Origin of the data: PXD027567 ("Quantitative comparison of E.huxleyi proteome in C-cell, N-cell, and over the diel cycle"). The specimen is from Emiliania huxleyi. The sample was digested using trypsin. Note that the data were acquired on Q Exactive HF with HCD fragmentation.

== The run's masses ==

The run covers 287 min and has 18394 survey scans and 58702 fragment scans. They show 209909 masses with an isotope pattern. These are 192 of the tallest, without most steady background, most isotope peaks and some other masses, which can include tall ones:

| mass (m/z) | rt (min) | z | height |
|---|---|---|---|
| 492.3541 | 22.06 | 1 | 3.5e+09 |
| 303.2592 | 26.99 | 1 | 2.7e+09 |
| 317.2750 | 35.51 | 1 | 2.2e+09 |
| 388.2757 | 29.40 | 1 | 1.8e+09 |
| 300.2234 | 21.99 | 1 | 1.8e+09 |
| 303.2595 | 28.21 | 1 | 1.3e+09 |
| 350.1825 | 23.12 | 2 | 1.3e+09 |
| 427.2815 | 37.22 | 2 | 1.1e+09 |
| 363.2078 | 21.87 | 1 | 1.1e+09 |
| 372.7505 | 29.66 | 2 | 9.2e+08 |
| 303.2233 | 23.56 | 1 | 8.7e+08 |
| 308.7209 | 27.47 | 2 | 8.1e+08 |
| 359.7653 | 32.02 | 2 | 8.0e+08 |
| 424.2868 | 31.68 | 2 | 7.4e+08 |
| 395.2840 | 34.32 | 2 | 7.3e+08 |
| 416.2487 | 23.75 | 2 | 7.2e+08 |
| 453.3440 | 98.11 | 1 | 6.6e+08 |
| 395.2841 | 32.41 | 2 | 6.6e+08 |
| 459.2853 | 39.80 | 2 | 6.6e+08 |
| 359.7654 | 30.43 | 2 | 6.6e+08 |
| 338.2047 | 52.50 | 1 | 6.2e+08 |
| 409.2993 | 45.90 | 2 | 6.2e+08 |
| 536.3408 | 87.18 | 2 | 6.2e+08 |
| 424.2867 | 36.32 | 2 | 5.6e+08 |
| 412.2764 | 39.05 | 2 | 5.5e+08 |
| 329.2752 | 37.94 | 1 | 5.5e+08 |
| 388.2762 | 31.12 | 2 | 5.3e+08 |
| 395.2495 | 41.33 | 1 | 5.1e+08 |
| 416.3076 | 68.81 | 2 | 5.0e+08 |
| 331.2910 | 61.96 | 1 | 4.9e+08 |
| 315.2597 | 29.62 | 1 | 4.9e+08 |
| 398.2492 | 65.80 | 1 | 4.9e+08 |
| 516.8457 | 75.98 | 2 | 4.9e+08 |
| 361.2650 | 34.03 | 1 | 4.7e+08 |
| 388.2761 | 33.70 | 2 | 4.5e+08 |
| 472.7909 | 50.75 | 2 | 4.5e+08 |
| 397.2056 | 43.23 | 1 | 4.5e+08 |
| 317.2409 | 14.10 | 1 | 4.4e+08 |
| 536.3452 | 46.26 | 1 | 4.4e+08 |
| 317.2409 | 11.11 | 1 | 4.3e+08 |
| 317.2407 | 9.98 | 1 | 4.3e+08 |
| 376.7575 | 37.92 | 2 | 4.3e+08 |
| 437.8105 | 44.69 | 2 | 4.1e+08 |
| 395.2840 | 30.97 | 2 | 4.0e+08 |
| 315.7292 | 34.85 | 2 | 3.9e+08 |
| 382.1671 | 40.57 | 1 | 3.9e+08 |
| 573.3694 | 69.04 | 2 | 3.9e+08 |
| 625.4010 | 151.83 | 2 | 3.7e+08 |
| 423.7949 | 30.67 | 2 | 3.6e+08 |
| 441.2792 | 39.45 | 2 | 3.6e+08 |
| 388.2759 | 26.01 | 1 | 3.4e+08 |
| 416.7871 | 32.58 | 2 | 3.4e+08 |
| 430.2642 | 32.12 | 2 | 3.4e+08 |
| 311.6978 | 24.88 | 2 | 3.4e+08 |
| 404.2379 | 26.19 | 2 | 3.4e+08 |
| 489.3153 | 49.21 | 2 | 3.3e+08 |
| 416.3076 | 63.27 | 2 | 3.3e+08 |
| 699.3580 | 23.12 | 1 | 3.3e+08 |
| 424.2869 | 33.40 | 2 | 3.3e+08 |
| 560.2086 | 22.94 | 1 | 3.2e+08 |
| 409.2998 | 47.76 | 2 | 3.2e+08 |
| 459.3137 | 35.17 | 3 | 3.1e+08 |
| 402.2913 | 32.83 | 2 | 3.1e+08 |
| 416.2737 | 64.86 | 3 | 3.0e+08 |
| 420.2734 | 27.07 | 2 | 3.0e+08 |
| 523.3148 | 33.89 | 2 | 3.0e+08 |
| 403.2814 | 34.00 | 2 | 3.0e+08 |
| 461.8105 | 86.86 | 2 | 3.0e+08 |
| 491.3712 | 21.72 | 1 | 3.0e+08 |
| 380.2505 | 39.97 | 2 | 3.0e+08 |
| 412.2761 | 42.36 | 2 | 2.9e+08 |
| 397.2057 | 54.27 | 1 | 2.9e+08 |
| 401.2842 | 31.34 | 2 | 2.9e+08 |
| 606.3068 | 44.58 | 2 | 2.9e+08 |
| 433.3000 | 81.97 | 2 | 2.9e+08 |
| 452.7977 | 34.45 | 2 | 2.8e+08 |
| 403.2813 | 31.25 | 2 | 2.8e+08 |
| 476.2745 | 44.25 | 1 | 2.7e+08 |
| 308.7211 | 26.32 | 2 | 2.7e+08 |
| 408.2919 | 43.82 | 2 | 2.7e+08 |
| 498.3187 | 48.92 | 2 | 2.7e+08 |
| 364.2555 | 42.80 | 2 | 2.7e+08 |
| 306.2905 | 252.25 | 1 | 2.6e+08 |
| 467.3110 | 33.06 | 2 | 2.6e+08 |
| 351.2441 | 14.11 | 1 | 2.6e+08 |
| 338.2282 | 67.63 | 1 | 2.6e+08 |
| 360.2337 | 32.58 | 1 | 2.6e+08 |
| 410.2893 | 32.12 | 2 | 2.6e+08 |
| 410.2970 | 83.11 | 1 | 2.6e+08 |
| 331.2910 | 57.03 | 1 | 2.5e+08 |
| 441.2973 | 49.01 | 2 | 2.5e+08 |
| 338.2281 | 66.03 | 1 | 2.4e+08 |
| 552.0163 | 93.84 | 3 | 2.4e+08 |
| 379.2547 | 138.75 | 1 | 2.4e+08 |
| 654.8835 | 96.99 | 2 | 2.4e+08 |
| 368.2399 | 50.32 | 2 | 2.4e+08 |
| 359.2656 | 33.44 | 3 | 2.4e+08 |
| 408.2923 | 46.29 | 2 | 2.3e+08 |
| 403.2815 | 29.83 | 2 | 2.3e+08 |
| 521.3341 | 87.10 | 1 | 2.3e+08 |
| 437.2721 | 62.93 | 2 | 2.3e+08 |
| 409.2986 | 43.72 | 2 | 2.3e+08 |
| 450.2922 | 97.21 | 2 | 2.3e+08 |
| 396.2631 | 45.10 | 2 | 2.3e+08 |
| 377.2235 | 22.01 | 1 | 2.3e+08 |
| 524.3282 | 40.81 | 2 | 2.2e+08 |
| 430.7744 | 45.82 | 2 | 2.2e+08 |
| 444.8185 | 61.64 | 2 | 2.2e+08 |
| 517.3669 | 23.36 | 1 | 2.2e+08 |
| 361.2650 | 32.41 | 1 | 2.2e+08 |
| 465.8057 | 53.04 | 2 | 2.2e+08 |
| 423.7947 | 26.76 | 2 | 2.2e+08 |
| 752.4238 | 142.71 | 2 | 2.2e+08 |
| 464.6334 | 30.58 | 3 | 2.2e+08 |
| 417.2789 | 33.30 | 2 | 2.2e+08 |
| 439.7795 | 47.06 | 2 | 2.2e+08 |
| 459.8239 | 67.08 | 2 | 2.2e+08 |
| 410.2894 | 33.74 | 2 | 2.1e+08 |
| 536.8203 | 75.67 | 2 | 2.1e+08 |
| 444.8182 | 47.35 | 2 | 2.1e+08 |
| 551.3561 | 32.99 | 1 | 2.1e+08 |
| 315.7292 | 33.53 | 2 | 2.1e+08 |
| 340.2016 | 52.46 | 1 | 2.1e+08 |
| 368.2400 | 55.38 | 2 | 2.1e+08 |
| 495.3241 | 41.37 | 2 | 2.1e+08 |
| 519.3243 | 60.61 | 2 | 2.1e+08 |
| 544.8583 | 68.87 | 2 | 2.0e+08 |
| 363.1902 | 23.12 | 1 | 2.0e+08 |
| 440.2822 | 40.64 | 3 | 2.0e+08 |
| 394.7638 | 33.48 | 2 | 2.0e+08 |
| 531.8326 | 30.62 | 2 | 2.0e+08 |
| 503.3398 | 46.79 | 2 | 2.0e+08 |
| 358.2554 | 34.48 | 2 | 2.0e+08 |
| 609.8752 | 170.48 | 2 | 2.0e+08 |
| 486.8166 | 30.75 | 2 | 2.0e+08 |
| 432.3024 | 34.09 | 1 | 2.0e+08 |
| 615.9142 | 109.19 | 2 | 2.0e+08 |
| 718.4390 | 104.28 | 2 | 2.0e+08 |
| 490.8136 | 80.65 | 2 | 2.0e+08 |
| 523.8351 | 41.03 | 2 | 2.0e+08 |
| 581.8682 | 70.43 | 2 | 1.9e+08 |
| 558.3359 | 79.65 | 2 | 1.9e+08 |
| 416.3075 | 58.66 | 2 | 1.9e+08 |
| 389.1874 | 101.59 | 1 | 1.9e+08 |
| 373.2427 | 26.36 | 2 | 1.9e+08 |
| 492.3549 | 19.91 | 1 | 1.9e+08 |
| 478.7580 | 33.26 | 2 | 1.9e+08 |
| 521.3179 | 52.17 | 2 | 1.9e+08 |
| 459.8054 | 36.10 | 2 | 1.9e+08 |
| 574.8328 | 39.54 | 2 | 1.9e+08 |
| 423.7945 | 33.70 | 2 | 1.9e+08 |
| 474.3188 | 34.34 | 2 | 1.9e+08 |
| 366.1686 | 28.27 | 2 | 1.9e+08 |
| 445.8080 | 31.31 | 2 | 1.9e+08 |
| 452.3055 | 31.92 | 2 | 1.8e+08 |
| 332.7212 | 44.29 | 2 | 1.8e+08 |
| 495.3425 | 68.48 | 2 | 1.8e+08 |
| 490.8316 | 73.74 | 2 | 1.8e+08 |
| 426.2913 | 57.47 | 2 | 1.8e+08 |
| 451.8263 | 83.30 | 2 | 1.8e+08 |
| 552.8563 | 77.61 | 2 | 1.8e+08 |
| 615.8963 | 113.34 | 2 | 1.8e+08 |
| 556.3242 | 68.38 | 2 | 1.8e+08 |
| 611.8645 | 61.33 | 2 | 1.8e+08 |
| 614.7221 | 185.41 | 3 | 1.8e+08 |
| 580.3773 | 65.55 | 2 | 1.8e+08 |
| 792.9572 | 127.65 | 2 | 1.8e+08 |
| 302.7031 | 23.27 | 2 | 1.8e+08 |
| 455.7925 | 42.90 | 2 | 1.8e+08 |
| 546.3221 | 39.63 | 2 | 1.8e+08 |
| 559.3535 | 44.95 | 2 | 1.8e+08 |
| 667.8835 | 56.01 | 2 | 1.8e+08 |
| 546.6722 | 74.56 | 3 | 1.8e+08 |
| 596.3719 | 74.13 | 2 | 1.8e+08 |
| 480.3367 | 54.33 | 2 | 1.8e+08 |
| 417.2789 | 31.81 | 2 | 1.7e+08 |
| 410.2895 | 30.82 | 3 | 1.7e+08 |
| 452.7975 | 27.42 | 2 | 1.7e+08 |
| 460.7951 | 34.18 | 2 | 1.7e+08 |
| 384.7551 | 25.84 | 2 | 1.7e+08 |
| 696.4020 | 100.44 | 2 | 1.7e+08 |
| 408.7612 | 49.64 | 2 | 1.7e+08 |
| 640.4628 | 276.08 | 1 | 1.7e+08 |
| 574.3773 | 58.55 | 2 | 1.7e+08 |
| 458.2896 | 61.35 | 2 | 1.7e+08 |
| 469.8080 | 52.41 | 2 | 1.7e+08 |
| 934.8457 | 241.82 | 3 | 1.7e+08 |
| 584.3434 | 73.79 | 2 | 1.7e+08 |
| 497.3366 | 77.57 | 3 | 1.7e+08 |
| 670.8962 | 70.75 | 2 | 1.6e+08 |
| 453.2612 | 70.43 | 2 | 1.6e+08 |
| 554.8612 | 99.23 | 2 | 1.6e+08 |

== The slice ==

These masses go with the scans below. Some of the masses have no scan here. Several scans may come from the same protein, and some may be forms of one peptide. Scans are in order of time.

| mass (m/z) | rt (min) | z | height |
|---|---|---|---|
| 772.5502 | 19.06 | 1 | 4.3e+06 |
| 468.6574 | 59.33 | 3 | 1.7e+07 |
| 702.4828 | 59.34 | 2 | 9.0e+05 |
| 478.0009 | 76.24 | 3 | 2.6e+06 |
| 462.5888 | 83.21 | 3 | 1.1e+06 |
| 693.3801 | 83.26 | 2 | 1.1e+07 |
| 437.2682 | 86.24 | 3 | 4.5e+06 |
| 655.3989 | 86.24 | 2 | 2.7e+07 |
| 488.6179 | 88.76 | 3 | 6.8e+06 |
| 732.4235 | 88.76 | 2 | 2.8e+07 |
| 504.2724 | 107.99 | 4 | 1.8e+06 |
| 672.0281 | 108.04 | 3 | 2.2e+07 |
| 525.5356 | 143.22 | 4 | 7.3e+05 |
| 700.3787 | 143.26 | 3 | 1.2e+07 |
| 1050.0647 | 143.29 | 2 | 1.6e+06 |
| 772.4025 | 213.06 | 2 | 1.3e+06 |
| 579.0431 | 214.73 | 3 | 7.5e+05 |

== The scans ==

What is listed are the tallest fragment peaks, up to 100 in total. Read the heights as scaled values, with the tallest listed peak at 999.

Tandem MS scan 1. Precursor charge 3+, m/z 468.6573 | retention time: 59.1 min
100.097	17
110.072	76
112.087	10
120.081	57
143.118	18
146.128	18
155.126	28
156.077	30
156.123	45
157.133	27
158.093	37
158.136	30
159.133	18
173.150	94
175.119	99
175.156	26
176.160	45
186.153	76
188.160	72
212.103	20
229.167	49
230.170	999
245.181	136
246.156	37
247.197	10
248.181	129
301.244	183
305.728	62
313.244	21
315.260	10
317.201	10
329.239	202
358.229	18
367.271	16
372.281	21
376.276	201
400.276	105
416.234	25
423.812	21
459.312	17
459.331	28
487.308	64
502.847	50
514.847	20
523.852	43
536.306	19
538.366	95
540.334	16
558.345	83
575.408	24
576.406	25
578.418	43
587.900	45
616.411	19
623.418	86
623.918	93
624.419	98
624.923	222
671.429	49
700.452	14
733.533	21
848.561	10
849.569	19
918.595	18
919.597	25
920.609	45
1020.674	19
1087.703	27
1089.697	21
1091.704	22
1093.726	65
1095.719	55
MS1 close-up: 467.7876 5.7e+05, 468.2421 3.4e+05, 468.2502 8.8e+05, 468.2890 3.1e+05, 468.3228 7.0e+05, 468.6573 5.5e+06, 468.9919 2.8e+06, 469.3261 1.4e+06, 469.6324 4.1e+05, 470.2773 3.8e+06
Likeliest peptide: (tmt)-VASAIK(tmt)K(tmt)
P(correct): 99%
Close rivals: none close
Fragment ions: 376.276 (y1) | 733.533 (y2) | 367.271 (y2²⁺) | 423.812 (y3²⁺) | 459.331 (y4²⁺) | 502.847 (y5²⁺) | 538.366 (y6²⁺) | 329.239 (b1) | 400.276 (b2) | 487.308 (b3) | 558.345 (b4) | 671.429 (b5) | 514.847 (b6²⁺) | 540.334 (b4-H2O) | 301.244 (a1) | 372.281 (a2) | 459.312 (a3) | 230.170 (cleaved tag)

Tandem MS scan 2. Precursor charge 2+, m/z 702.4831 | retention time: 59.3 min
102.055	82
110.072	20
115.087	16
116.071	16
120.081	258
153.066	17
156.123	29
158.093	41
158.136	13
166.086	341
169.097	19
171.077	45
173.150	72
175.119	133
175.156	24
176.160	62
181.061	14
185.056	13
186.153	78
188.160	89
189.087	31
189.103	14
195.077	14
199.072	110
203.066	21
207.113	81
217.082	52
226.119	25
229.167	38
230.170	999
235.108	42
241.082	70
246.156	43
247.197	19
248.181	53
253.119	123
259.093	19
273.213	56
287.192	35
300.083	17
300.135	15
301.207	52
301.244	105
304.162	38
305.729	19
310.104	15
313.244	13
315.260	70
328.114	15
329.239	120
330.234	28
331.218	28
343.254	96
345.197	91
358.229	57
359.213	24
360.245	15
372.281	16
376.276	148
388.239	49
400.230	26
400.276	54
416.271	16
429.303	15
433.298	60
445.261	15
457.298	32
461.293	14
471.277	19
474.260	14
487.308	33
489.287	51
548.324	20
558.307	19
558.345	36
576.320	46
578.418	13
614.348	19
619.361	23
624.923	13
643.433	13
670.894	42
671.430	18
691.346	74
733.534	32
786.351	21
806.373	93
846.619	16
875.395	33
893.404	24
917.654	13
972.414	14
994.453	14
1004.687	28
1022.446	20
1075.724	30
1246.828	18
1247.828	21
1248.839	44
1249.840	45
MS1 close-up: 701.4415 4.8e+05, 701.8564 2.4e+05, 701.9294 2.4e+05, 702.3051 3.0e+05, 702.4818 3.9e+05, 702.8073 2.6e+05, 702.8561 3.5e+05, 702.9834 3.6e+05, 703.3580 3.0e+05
The same neutral mass as scan 1, at another charge and at about the same time. The peaks in common include that scan's b1, b2, b3, b4, b5, y1 and y2.
Likeliest peptide: (tmt)-VASAIK(tmt)K(tmt)
P(correct): 90%
Close rivals: none close
Fragment ions: 376.276 (y1) | 733.534 (y2) | 846.619 (y3) | 917.654 (y4) | 1004.687 (y5) | 1075.724 (y6) | 329.239 (b1) | 400.276 (b2) | 487.308 (b3) | 558.345 (b4) | 671.430 (b5) | 301.244 (a1) | 372.281 (a2) | 643.433 (a5) | 230.170 (cleaved tag)

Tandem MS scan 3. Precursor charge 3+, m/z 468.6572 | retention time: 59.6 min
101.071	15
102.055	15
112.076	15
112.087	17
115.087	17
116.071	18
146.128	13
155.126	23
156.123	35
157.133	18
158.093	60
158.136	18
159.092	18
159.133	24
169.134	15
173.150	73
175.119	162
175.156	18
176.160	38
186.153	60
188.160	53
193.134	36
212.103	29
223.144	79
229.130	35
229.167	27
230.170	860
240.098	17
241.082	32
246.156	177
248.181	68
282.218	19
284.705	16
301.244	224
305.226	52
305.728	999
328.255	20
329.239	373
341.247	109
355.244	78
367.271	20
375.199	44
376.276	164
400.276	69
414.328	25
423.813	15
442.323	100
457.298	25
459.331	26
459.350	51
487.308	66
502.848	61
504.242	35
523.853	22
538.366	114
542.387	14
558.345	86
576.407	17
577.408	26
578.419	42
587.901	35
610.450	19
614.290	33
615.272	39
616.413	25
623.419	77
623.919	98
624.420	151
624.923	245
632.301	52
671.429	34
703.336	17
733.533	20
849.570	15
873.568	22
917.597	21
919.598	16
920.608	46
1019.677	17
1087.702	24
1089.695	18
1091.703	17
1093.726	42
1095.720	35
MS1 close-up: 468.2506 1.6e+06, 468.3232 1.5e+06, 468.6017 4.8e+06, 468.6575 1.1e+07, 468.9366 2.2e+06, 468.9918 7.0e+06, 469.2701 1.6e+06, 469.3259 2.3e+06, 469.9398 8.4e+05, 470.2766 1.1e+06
The same precursor as scan 1. The peaks in common include scan 1's b5, y1, y2, y2²⁺, y3²⁺, y4²⁺, y5²⁺ and y6²⁺.
Likeliest peptide: (tmt)-VASAIK(tmt)K(tmt)
P(correct): 99%
Close rivals: none close
Fragment ions: 376.276 (y1) | 733.533 (y2) | 367.271 (y2²⁺) | 423.813 (y3²⁺) | 459.331 (y4²⁺) | 502.848 (y5²⁺) | 538.366 (y6²⁺) | 329.239 (b1) | 400.276 (b2) | 487.308 (b3) | 558.345 (b4) | 671.429 (b5) | 301.244 (a1) | 542.387 (int AIK(tmt)) | 230.170 (cleaved tag)

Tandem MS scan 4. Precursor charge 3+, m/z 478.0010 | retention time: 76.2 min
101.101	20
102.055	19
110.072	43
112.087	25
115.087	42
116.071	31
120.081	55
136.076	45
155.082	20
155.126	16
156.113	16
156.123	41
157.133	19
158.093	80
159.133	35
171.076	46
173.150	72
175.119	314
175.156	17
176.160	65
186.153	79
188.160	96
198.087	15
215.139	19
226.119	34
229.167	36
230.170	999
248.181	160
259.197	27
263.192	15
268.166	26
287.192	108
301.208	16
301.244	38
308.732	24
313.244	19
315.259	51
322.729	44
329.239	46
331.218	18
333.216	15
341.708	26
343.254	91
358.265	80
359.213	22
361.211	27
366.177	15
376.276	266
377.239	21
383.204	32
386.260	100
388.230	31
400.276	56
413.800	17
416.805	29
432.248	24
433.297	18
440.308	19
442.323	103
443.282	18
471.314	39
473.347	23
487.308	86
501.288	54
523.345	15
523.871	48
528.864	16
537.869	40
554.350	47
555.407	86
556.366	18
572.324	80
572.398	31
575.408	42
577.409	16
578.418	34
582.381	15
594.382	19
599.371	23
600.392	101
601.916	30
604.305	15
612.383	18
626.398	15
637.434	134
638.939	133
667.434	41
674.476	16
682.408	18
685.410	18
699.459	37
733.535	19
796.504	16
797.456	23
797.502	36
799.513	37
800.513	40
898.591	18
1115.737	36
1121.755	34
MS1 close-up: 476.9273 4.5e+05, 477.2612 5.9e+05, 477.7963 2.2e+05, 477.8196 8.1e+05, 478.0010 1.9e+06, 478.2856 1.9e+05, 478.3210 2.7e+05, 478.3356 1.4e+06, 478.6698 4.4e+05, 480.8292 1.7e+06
Likeliest peptide: (tmt)-GVTLVK(tmt)K(tmt)
P(correct): 99%
Close rivals: none close
Fragment ions: 376.276 (y1) | 733.535 (y2) | 416.805 (y3²⁺) | 473.347 (y4²⁺) | 523.871 (y5²⁺) | 287.192 (b1) | 386.260 (b2) | 487.308 (b3) | 600.392 (b4) | 699.459 (b5) | 528.864 (b6²⁺) | 582.381 (b4-H2O) | 259.197 (a1) | 358.265 (a2) | 572.398 (a4) | 230.170 (cleaved tag)

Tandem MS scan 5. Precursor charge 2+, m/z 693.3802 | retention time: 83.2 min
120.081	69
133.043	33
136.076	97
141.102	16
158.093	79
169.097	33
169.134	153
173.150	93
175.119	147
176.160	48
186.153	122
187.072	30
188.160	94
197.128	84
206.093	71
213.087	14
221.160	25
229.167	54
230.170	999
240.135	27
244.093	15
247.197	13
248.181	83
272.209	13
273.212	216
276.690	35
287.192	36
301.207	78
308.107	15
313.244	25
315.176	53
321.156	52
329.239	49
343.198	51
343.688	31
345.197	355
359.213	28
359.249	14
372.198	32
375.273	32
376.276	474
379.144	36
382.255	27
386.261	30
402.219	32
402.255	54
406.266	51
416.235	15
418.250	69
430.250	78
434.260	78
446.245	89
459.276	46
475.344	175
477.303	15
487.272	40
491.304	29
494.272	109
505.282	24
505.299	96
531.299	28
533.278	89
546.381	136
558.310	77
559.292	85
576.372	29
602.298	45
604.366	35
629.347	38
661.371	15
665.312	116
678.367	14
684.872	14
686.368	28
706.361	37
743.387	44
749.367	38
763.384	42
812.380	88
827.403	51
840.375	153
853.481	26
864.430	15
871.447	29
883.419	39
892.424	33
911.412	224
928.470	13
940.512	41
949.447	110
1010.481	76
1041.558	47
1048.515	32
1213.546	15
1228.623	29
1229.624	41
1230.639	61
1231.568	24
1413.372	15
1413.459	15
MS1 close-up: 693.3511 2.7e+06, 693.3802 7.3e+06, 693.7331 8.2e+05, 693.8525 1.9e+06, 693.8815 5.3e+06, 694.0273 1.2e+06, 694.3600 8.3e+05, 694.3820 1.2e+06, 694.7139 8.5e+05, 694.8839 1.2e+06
Likeliest peptide: (tmt)-DTSC(cam)FAVK(tmt)
P(correct): 99%
Close rivals: none close
Fragment ions: 376.276 (y1) | 475.344 (y2) | 546.381 (y3) | 853.481 (y5) | 940.512 (y6) | 1041.558 (y7) | 345.197 (b1) | 446.245 (b2) | 533.278 (b3) | 840.375 (b5) | 911.412 (b6) | 1010.481 (b7) | 359.249 (y1-NH3) | 418.250 (a2) | 505.282 (a3) | 812.380 (a5) | 883.419 (a6) | 379.144 (int C(cam)FA) | 120.081 (F immonium) | 133.043 (C(cam) immonium) | 230.170 (cleaved tag)
Probable co-eluting peptide: (tmt)-AEEFGEGVYR (2+), giving 175.119 (y1) | 430.250 (b2) | 494.272 (y4) | 559.292 (b3) | 706.361 (b4) | 763.384 (b5) | 827.403 (y7) | 892.424 (b6) | 949.447 (b7) | 1048.515 (b8)

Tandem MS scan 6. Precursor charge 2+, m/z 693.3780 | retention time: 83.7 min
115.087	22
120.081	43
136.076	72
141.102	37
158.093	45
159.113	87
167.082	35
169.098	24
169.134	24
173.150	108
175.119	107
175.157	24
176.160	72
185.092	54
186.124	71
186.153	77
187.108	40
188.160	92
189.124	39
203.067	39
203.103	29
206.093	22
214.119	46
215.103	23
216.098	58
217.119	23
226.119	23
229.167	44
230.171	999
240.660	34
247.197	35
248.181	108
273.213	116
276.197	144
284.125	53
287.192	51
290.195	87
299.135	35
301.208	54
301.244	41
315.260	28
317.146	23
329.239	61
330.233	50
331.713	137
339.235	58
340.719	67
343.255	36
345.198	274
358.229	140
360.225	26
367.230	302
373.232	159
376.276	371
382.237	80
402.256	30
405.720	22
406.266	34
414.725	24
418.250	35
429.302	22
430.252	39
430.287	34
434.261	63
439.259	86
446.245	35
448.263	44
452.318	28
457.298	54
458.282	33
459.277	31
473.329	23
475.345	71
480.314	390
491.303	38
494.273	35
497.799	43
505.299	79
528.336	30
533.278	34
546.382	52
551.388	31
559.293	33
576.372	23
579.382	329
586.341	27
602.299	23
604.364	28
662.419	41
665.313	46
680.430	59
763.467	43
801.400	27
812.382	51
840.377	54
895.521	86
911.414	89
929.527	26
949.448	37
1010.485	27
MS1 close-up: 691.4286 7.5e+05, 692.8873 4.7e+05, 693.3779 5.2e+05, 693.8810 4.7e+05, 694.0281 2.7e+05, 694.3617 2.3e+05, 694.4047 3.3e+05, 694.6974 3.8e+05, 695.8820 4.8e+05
Same precursor as scan 5. Shared peaks include that scan's b2, b3, b5, b6, b7, y1, y2 and y3.
Likeliest peptide: (tmt)-DTSC(cam)FAVK(tmt)
P(correct): 90%
Close rivals: none close
Fragment ions: 376.276 (y1) | 475.345 (y2) | 546.382 (y3) | 345.198 (b1) | 446.245 (b2) | 533.278 (b3) | 840.377 (b5) | 911.414 (b6) | 1010.485 (b7) | 418.250 (a2) | 812.382 (a5) | 120.081 (F immonium) | 230.171 (cleaved tag)

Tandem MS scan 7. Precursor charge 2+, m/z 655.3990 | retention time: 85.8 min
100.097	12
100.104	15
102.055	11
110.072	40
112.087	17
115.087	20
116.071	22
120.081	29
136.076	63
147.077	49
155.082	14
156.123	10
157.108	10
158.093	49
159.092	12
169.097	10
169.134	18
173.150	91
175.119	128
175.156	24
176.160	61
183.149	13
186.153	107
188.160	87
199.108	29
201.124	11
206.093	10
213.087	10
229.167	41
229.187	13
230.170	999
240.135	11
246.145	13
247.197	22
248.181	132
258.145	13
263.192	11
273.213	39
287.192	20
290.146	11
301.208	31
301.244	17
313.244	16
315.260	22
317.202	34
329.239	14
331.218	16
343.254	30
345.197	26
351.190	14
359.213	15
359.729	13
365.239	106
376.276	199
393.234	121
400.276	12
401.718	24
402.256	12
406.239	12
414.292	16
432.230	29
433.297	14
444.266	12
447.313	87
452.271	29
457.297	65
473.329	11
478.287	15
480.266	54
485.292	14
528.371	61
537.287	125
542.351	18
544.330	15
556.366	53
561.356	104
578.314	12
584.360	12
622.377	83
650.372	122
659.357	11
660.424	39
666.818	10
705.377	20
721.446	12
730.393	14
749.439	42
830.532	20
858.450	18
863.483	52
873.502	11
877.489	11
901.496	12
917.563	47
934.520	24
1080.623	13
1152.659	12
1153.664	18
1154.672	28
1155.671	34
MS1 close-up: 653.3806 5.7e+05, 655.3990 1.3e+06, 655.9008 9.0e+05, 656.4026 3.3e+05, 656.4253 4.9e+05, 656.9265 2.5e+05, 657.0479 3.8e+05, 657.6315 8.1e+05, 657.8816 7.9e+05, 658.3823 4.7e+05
Likeliest peptide: (tmt)-YSGLVNAK(tmt)
P(correct): 99%
Close rivals: none close
Fragment ions: 376.276 (y1) | 447.313 (y2) | 561.356 (y3) | 660.424 (y4) | 830.532 (y6) | 917.563 (y7) | 393.234 (b1) | 480.266 (b2) | 537.287 (b3) | 650.372 (b4) | 749.439 (b5) | 863.483 (b6) | 934.520 (b7) | 544.330 (y3-NH3) | 365.239 (a1) | 452.271 (a2) | 622.377 (a4) | 721.446 (a5) | 240.135 (int SGL-H2O) | 258.145 (int SGL) | 136.076 (Y immonium) | 230.170 (cleaved tag)

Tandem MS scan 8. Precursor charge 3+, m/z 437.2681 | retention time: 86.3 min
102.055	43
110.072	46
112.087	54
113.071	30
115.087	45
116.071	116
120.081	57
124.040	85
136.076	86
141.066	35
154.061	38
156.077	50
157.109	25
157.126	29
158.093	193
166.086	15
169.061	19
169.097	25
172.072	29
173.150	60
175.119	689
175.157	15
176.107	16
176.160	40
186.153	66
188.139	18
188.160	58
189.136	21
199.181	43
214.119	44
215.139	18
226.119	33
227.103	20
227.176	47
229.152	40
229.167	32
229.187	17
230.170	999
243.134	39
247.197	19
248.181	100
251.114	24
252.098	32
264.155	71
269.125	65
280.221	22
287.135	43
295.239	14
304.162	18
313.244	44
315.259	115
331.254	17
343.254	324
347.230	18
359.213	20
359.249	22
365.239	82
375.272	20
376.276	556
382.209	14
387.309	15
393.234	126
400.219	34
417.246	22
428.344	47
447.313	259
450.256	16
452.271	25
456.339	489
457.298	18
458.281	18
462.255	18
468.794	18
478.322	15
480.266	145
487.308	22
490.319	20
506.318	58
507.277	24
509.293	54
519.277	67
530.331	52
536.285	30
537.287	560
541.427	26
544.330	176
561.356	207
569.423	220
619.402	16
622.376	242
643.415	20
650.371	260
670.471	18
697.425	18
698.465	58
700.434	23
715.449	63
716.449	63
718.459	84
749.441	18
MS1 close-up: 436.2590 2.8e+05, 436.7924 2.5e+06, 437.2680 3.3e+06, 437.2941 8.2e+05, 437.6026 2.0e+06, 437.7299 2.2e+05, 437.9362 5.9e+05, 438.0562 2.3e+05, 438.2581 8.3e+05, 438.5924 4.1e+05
The same neutral mass as scan 7, at another charge. The peaks in common include that scan's b1, b2, b3, b4, b5, y1, y2 and y3.
Likeliest peptide: (tmt)-YSGLVNAK(tmt)
P(correct): 99%
Close rivals: none close
Fragment ions: 376.276 (y1) | 447.313 (y2) | 561.356 (y3) | 393.234 (b1) | 480.266 (b2) | 537.287 (b3) | 650.371 (b4) | 749.441 (b5) | 359.249 (y1-NH3) | 544.330 (y3-NH3) | 462.255 (b2-H2O) | 519.277 (b3-H2O) | 365.239 (a1) | 452.271 (a2) | 509.293 (a3) | 622.376 (a4) | 136.076 (Y immonium) | 230.170 (cleaved tag)

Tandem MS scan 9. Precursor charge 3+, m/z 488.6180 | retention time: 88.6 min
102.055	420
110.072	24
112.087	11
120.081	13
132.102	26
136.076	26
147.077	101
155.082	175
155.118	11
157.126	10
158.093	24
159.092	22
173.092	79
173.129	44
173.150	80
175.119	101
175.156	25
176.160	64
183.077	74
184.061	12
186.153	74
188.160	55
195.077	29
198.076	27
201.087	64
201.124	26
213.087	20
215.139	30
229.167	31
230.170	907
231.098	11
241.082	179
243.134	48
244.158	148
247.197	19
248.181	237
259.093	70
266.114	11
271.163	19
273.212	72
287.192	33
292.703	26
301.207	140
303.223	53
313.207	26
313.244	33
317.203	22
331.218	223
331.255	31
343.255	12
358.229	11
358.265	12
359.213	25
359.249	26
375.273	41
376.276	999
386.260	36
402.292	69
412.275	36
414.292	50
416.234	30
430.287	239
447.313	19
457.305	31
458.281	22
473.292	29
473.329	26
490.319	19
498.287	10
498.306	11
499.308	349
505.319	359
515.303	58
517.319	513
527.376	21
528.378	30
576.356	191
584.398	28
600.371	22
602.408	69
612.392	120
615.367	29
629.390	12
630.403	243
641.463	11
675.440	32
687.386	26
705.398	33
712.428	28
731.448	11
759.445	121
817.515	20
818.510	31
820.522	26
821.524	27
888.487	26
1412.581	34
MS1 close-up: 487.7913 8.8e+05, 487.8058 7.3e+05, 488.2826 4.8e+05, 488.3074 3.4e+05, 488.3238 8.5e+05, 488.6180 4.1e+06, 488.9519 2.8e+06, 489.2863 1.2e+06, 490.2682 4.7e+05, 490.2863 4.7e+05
Likeliest peptide: (tmt)-TVSLEEAEK(tmt)
P(correct): 99%
Close rivals: none close
Fragment ions: 376.276 (y1) | 505.319 (y2) | 576.356 (y3) | 705.398 (y4) | 331.218 (b1) | 430.287 (b2) | 517.319 (b3) | 630.403 (b4) | 759.445 (b5) | 888.487 (b6) | 358.265 (y1-H2O) | 359.249 (y1-NH3) | 244.158 (y2-H2O²⁺) | 687.386 (y4-H2O) | 412.275 (b2-H2O) | 499.308 (b3-H2O) | 612.392 (b4-H2O) | 303.223 (a1) | 402.292 (a2) | 602.408 (a4) | 731.448 (a5) | 173.092 (int EA-CO) | 173.129 (int SL-CO) | 183.077 (int EA-H2O) | 201.087 (int EA) | 201.124 (int SL) | 215.139 (int LE-CO) | 231.098 (int EE-CO) | 241.082 (int EE-H2O) | 243.134 (int LE) | 259.093 (int EE) | 102.055 (E immonium) | 230.170 (cleaved tag)

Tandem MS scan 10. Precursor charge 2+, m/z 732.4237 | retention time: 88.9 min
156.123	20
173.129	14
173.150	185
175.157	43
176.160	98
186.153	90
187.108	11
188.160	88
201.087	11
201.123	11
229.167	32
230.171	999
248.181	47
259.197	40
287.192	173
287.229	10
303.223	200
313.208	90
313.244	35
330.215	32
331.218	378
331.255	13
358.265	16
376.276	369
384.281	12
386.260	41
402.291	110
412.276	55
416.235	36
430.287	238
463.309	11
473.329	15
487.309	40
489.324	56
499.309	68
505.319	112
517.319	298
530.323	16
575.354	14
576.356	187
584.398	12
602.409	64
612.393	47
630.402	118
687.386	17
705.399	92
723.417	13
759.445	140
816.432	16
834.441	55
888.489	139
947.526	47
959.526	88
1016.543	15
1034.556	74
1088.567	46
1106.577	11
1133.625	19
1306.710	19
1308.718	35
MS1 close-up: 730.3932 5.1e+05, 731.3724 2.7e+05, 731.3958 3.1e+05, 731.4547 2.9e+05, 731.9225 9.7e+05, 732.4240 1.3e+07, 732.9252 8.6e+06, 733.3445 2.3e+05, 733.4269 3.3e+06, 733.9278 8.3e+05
Same neutral mass as scan 9, at another charge and at about the same time. Recurring here: that scan's b3, b4, b5, b6, y1, y2, y3 and y4.
Likeliest peptide: (tmt)-TVSLEEAEK(tmt)
P(correct): 99%
Close rivals: none close
Fragment ions: 376.276 (y1) | 505.319 (y2) | 576.356 (y3) | 705.399 (y4) | 834.441 (y5) | 947.526 (y6) | 1034.556 (y7) | 1133.625 (y8) | 331.218 (b1) | 430.287 (b2) | 517.319 (b3) | 630.402 (b4) | 759.445 (b5) | 888.489 (b6) | 959.526 (b7) | 1088.567 (b8) | 358.265 (y1-H2O) | 487.309 (y2-H2O) | 687.386 (y4-H2O) | 816.432 (y5-H2O) | 1016.543 (y7-H2O) | 412.276 (b2-H2O) | 499.309 (b3-H2O) | 612.393 (b4-H2O) | 303.223 (a1) | 402.291 (a2) | 489.324 (a3) | 602.409 (a4) | 723.417 (precursor-H2O²⁺) | 173.129 (int SL-CO) | 187.108 (int VS) | 201.087 (int EA) | 201.123 (int SL) | 230.171 (cleaved tag)

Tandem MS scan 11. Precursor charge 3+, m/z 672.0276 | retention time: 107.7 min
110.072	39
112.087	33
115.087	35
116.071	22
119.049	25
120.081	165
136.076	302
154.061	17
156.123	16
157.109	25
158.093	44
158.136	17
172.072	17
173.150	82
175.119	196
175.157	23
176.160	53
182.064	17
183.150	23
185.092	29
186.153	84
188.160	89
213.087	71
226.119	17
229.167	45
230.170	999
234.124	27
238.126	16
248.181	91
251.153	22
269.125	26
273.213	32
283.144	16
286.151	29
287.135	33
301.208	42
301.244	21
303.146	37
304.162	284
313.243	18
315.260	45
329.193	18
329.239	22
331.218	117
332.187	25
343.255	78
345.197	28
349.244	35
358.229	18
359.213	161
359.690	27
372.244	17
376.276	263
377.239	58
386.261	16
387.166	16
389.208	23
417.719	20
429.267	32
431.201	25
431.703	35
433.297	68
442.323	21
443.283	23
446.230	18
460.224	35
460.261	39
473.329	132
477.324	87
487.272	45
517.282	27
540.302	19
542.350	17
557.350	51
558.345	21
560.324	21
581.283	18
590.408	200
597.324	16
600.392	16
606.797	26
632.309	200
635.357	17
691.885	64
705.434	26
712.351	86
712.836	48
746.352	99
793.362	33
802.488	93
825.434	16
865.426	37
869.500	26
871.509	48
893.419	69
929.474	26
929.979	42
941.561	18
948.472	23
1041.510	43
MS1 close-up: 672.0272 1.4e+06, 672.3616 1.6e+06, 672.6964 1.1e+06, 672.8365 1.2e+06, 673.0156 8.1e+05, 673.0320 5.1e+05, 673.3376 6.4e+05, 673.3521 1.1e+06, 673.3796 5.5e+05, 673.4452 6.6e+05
Likeliest peptide: (tmt)-ETGDNFYRPDLTK(tmt)
P(correct): 99%
Close rivals: none close
Fragment ions: 376.276 (y1) | 477.324 (y2) | 590.408 (y3) | 705.434 (y4) | 802.488 (y5) | 691.885 (y9²⁺) | 359.213 (b1) | 460.261 (b2) | 517.282 (b3) | 632.309 (b4) | 746.352 (b5) | 893.419 (b6) | 606.797 (b8²⁺) | 712.836 (b10²⁺) | 941.561 (y6-NH3) | 331.218 (a1) | 865.426 (a6) | 581.283 (int NFYR) | 112.087 (R-NH3 immonium) | 120.081 (F immonium) | 136.076 (Y immonium) | 230.170 (cleaved tag)

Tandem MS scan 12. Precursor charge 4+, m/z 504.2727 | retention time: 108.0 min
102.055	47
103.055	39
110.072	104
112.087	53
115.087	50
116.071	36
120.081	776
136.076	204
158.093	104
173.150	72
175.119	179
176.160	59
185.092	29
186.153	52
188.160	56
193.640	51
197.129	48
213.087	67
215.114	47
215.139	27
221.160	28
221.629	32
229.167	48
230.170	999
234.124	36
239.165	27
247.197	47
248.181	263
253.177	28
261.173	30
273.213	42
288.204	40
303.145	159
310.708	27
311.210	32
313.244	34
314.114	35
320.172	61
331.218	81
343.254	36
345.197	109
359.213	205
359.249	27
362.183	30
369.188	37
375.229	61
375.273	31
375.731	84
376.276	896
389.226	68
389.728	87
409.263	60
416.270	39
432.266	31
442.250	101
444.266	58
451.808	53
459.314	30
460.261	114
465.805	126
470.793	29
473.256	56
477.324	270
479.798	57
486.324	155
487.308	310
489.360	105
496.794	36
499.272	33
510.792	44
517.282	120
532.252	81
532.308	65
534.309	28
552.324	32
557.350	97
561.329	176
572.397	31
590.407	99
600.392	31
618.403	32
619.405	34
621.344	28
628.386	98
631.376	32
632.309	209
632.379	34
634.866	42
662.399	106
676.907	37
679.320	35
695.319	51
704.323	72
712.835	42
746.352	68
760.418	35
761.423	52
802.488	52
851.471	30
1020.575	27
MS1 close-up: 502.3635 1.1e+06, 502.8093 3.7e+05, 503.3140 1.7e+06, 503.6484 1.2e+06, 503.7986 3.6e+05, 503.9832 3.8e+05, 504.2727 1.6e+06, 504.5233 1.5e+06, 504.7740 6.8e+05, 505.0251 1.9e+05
The same neutral mass as scan 11, in a different charge state and at about the same time. Recurring here: scan 11's b3, b4, b5, b10²⁺, y1, y2, y3 and y5.
Likeliest peptide: (tmt)-ETGDNFYRPDLTK(tmt)
P(correct): 99%
Close rivals: none close
Fragment ions: 376.276 (y1) | 477.324 (y2) | 239.165 (y2²⁺) | 590.407 (y3) | 802.488 (y5) | 479.798 (y6²⁺) | 561.329 (y7²⁺) | 634.866 (y8²⁺) | 359.213 (b1) | 460.261 (b2) | 517.282 (b3) | 632.309 (b4) | 746.352 (b5) | 712.835 (b10²⁺) | 359.249 (y1-NH3) | 459.314 (y2-H2O) | 572.397 (y3-H2O) | 470.793 (y6-H2O²⁺) | 552.324 (y7-H2O²⁺) | 442.250 (b2-H2O) | 499.272 (b3-H2O) | 704.323 (b10-NH3²⁺) | 331.218 (a1) | 432.266 (a2) | 185.092 (int PD-CO) | 197.129 (int LT-H2O) | 213.087 (int PD) | 215.139 (int LT) | 320.172 (int YR) | 369.188 (int RPD) | 532.252 (int YRPD) | 102.055 (E immonium) | 112.087 (R-NH3 immonium) | 120.081 (F immonium) | 136.076 (Y immonium) | 230.170 (cleaved tag)

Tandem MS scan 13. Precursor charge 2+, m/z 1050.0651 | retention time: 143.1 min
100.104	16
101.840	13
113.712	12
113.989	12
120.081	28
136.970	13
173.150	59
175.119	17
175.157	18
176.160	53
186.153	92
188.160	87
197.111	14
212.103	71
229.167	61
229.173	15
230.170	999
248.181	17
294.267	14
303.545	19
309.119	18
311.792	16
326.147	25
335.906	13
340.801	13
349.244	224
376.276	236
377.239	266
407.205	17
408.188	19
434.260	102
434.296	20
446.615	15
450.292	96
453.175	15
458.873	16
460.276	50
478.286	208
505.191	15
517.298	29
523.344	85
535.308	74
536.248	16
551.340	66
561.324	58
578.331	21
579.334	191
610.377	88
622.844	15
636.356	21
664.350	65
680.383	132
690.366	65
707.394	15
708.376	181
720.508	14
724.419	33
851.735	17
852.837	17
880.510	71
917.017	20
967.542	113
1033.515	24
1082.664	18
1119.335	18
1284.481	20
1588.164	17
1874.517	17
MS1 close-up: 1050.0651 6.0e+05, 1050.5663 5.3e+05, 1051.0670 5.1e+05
Likeliest peptide: (tmt)-FTTEPNNVSGVNSFK(tmt)
P(correct): 99%
Close rivals: none close
Fragment ions: 376.276 (y1) | 523.344 (y2) | 610.377 (y3) | 724.419 (y4) | 880.510 (y6) | 967.542 (y7) | 377.239 (b1) | 478.286 (b2) | 579.334 (b3) | 708.376 (b4) | 1033.515 (b7) | 707.394 (y4-NH3) | 460.276 (b2-H2O) | 561.324 (b3-H2O) | 690.366 (b4-H2O) | 349.244 (a1) | 450.292 (a2) | 551.340 (a3) | 680.383 (a4) | 212.103 (int PN) | 326.147 (int PNN) | 120.081 (F immonium) | 230.170 (cleaved tag)

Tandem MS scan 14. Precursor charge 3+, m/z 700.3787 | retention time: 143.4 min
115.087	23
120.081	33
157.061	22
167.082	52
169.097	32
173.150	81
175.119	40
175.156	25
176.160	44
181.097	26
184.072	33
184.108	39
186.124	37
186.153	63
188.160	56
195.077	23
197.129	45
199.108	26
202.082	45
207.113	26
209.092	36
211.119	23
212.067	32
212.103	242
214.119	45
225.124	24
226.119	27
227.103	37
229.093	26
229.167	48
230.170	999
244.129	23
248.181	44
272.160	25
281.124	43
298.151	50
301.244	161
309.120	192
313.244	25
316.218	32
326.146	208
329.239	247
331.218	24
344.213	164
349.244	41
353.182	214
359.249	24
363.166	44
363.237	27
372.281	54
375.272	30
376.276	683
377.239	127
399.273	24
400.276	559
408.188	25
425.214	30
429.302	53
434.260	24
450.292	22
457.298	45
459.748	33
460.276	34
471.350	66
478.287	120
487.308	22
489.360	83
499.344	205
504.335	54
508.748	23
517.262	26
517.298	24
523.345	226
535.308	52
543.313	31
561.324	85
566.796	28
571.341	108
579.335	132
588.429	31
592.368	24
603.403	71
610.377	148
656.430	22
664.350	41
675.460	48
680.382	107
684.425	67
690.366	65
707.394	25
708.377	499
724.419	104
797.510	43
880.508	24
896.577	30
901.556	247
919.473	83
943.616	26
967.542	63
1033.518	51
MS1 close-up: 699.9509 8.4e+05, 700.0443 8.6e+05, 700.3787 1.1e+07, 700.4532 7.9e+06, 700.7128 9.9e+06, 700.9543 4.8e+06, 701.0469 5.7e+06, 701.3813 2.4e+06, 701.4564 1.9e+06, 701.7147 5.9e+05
Same neutral mass as scan 13, at another charge and at about the same time. The peaks in common include scan 13's b4, b7, y1, y2, y3, y4, y6 and y7.
Likeliest peptide: (tmt)-FTTEPNNVSGVNSFK(tmt)
P(correct): 99%
Close rivals: none close
Fragment ions: 376.276 (y1) | 523.345 (y2) | 610.377 (y3) | 724.419 (y4) | 880.508 (y6) | 967.542 (y7) | 377.239 (b1) | 478.287 (b2) | 579.335 (b3) | 708.377 (b4) | 919.473 (b6) | 1033.518 (b7) | 359.249 (y1-NH3) | 592.368 (y3-H2O) | 707.394 (y4-NH3) | 460.276 (b2-H2O) | 561.324 (b3-H2O) | 690.366 (b4-H2O) | 349.244 (a1) | 450.292 (a2) | 680.382 (a4) | 226.119 (int VSG-H2O) | 244.129 (int VSG) | 326.146 (int PNN) | 425.214 (int PNNV) | 120.081 (F immonium) | 230.170 (cleaved tag)

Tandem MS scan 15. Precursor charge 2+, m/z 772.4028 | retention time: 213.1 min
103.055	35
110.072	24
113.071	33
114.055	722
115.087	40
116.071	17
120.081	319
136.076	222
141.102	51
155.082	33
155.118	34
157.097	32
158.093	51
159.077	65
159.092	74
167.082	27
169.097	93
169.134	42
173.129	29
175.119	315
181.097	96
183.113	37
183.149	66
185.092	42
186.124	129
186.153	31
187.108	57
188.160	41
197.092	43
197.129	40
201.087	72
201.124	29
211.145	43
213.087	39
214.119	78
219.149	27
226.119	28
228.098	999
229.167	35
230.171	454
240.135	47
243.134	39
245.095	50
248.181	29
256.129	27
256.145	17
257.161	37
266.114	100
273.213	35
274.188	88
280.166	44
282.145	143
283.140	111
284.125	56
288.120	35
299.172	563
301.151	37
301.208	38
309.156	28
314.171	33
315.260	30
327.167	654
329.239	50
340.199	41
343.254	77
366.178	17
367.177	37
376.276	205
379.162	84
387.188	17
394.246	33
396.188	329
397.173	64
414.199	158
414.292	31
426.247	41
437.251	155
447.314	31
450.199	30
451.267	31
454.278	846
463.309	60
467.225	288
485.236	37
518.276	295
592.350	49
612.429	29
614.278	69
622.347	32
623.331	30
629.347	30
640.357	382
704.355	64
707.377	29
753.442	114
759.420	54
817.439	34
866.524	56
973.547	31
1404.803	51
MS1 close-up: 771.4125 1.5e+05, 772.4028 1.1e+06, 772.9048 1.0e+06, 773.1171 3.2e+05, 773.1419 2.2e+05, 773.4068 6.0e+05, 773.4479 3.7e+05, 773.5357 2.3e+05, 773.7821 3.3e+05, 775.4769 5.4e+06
Likeliest peptide: (ac)-ANVSAELLWPM(ox)VR
P(correct): 99%
Close rivals: none close
Fragment ions: 175.119 (y1) | 274.188 (y2) | 518.276 (y4) | 704.355 (y5) | 817.439 (y6) | 114.055 (b1) | 228.098 (b2) | 327.167 (b3) | 414.199 (b4) | 485.236 (b5) | 614.278 (b6) | 158.093 (y1-NH3) | 257.161 (y2-NH3) | 454.278 (y4-CH4SO) | 640.357 (y5-CH4SO) | 753.442 (y6-CH4SO) | 866.524 (y7-CH4SO) | 309.156 (b3-H2O) | 396.188 (b4-H2O) | 397.173 (b4-NH3) | 467.225 (b5-H2O) | 299.172 (a3) | 159.077 (int SA) | 169.097 (int VS-H2O) | 186.124 (int NV-CO) | 187.108 (int VS) | 201.087 (int AE) | 214.119 (int NV) | 243.134 (int EL) | 245.095 (int PM(ox)) | 283.140 (int NVS-H2O) | 288.120 (int SAE) | 301.151 (int NVS) | 314.171 (int AEL) | 387.188 (int VSAE) | 159.092 (W immonium)

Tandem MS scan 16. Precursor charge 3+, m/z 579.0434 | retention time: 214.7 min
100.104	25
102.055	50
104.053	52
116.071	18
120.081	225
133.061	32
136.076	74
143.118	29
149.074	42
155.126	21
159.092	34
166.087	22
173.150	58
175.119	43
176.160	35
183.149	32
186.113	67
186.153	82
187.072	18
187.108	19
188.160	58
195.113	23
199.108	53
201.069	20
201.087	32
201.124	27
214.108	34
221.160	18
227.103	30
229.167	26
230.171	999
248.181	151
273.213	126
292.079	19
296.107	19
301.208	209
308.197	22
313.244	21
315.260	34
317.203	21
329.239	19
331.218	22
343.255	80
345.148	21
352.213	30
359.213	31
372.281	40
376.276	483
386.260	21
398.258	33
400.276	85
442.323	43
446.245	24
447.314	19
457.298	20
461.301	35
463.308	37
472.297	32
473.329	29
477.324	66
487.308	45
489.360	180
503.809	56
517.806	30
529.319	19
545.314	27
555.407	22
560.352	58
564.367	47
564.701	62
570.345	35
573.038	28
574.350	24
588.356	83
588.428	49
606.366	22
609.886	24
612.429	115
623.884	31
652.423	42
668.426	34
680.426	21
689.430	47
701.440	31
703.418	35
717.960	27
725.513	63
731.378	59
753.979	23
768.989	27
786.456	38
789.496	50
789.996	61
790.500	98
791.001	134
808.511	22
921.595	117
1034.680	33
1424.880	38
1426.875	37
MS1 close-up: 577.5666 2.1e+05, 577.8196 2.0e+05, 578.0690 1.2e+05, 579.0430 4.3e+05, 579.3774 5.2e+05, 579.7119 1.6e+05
Likeliest peptide: (tmt)-LVLGLPPLPETK(tmt)
P(correct): 95%
Close rivals: none close
Fragment ions: 376.276 (y1) | 477.324 (y2) | 606.366 (y3) | 703.418 (y4) | 352.213 (y4²⁺) | 343.255 (b1) | 442.323 (b2) | 555.407 (b3) | 612.429 (b4) | 725.513 (b5) | 588.356 (y3-H2O) | 315.260 (a1) | 573.038 (precursor-H2O³⁺) | 102.055 (E immonium) | 230.171 (cleaved tag)

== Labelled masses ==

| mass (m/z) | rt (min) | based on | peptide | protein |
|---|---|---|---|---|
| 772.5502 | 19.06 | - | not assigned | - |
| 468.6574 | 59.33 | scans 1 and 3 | (tmt)-VASAIK(tmt)K(tmt) | Ribosomal eL28/Mak16 domain-containing protein (A0A7S3X4S7) |
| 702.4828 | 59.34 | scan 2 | (tmt)-VASAIK(tmt)K(tmt) | Ribosomal eL28/Mak16 domain-containing protein (A0A7S3X4S7) |
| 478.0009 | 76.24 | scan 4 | (tmt)-GVTLVK(tmt)K(tmt) | Ribosomal eL28/Mak16 domain-containing protein (A0A7S3X4S7) |
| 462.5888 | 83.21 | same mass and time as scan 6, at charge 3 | (tmt)-DTSC(cam)FAVK(tmt) | Ribosomal eL28/Mak16 domain-containing protein (A0A7S3X4S7) |
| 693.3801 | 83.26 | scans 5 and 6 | (tmt)-DTSC(cam)FAVK(tmt) | Ribosomal eL28/Mak16 domain-containing protein (A0A7S3X4S7) |
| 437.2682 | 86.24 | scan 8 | (tmt)-YSGLVNAK(tmt) | Ribosomal eL28/Mak16 domain-containing protein (A0A7S3X4S7) |
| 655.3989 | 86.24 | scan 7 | (tmt)-YSGLVNAK(tmt) | Ribosomal eL28/Mak16 domain-containing protein (A0A7S3X4S7) |
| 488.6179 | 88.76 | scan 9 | (tmt)-TVSLEEAEK(tmt) | Ribosomal eL28/Mak16 domain-containing protein (A0A7S3X4S7) |
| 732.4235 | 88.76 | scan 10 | (tmt)-TVSLEEAEK(tmt) | Ribosomal eL28/Mak16 domain-containing protein (A0A7S3X4S7) |
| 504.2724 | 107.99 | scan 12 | (tmt)-ETGDNFYRPDLTK(tmt) | Ribosomal eL28/Mak16 domain-containing protein (A0A7S3X4S7) |
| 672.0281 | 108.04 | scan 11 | (tmt)-ETGDNFYRPDLTK(tmt) | Ribosomal eL28/Mak16 domain-containing protein (A0A7S3X4S7) |
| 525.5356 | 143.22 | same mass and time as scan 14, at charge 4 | (tmt)-FTTEPNNVSGVNSFK(tmt) | Ribosomal eL28/Mak16 domain-containing protein (A0A7S3X4S7) |
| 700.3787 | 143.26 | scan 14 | (tmt)-FTTEPNNVSGVNSFK(tmt) | Ribosomal eL28/Mak16 domain-containing protein (A0A7S3X4S7) |
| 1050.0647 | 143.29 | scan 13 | (tmt)-FTTEPNNVSGVNSFK(tmt) | Ribosomal eL28/Mak16 domain-containing protein (A0A7S3X4S7) |
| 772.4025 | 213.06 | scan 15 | (ac)-ANVSAELLWPM(ox)VR | Ribosomal eL28/Mak16 domain-containing protein (A0A7S3X4S7) |
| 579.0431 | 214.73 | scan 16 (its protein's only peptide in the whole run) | (tmt)-LVLGLPPLPETK(tmt) | NAD-dependent epimerase/dehydratase domain-containing protein (R1DHX5) (rests on one peptide) |

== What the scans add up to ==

- Scans 1, 2, 3, 4, 5, 6, 7, 8, 9, 10, 11, 12, 13, 14 and 15: 8 peptides of Ribosomal eL28/Mak16 domain-containing protein (EHUX00137_LOCUS43258, A0A7S3X4S7). These scans cover residues 44-64, 80-118 and 144-163 of its 181 residues.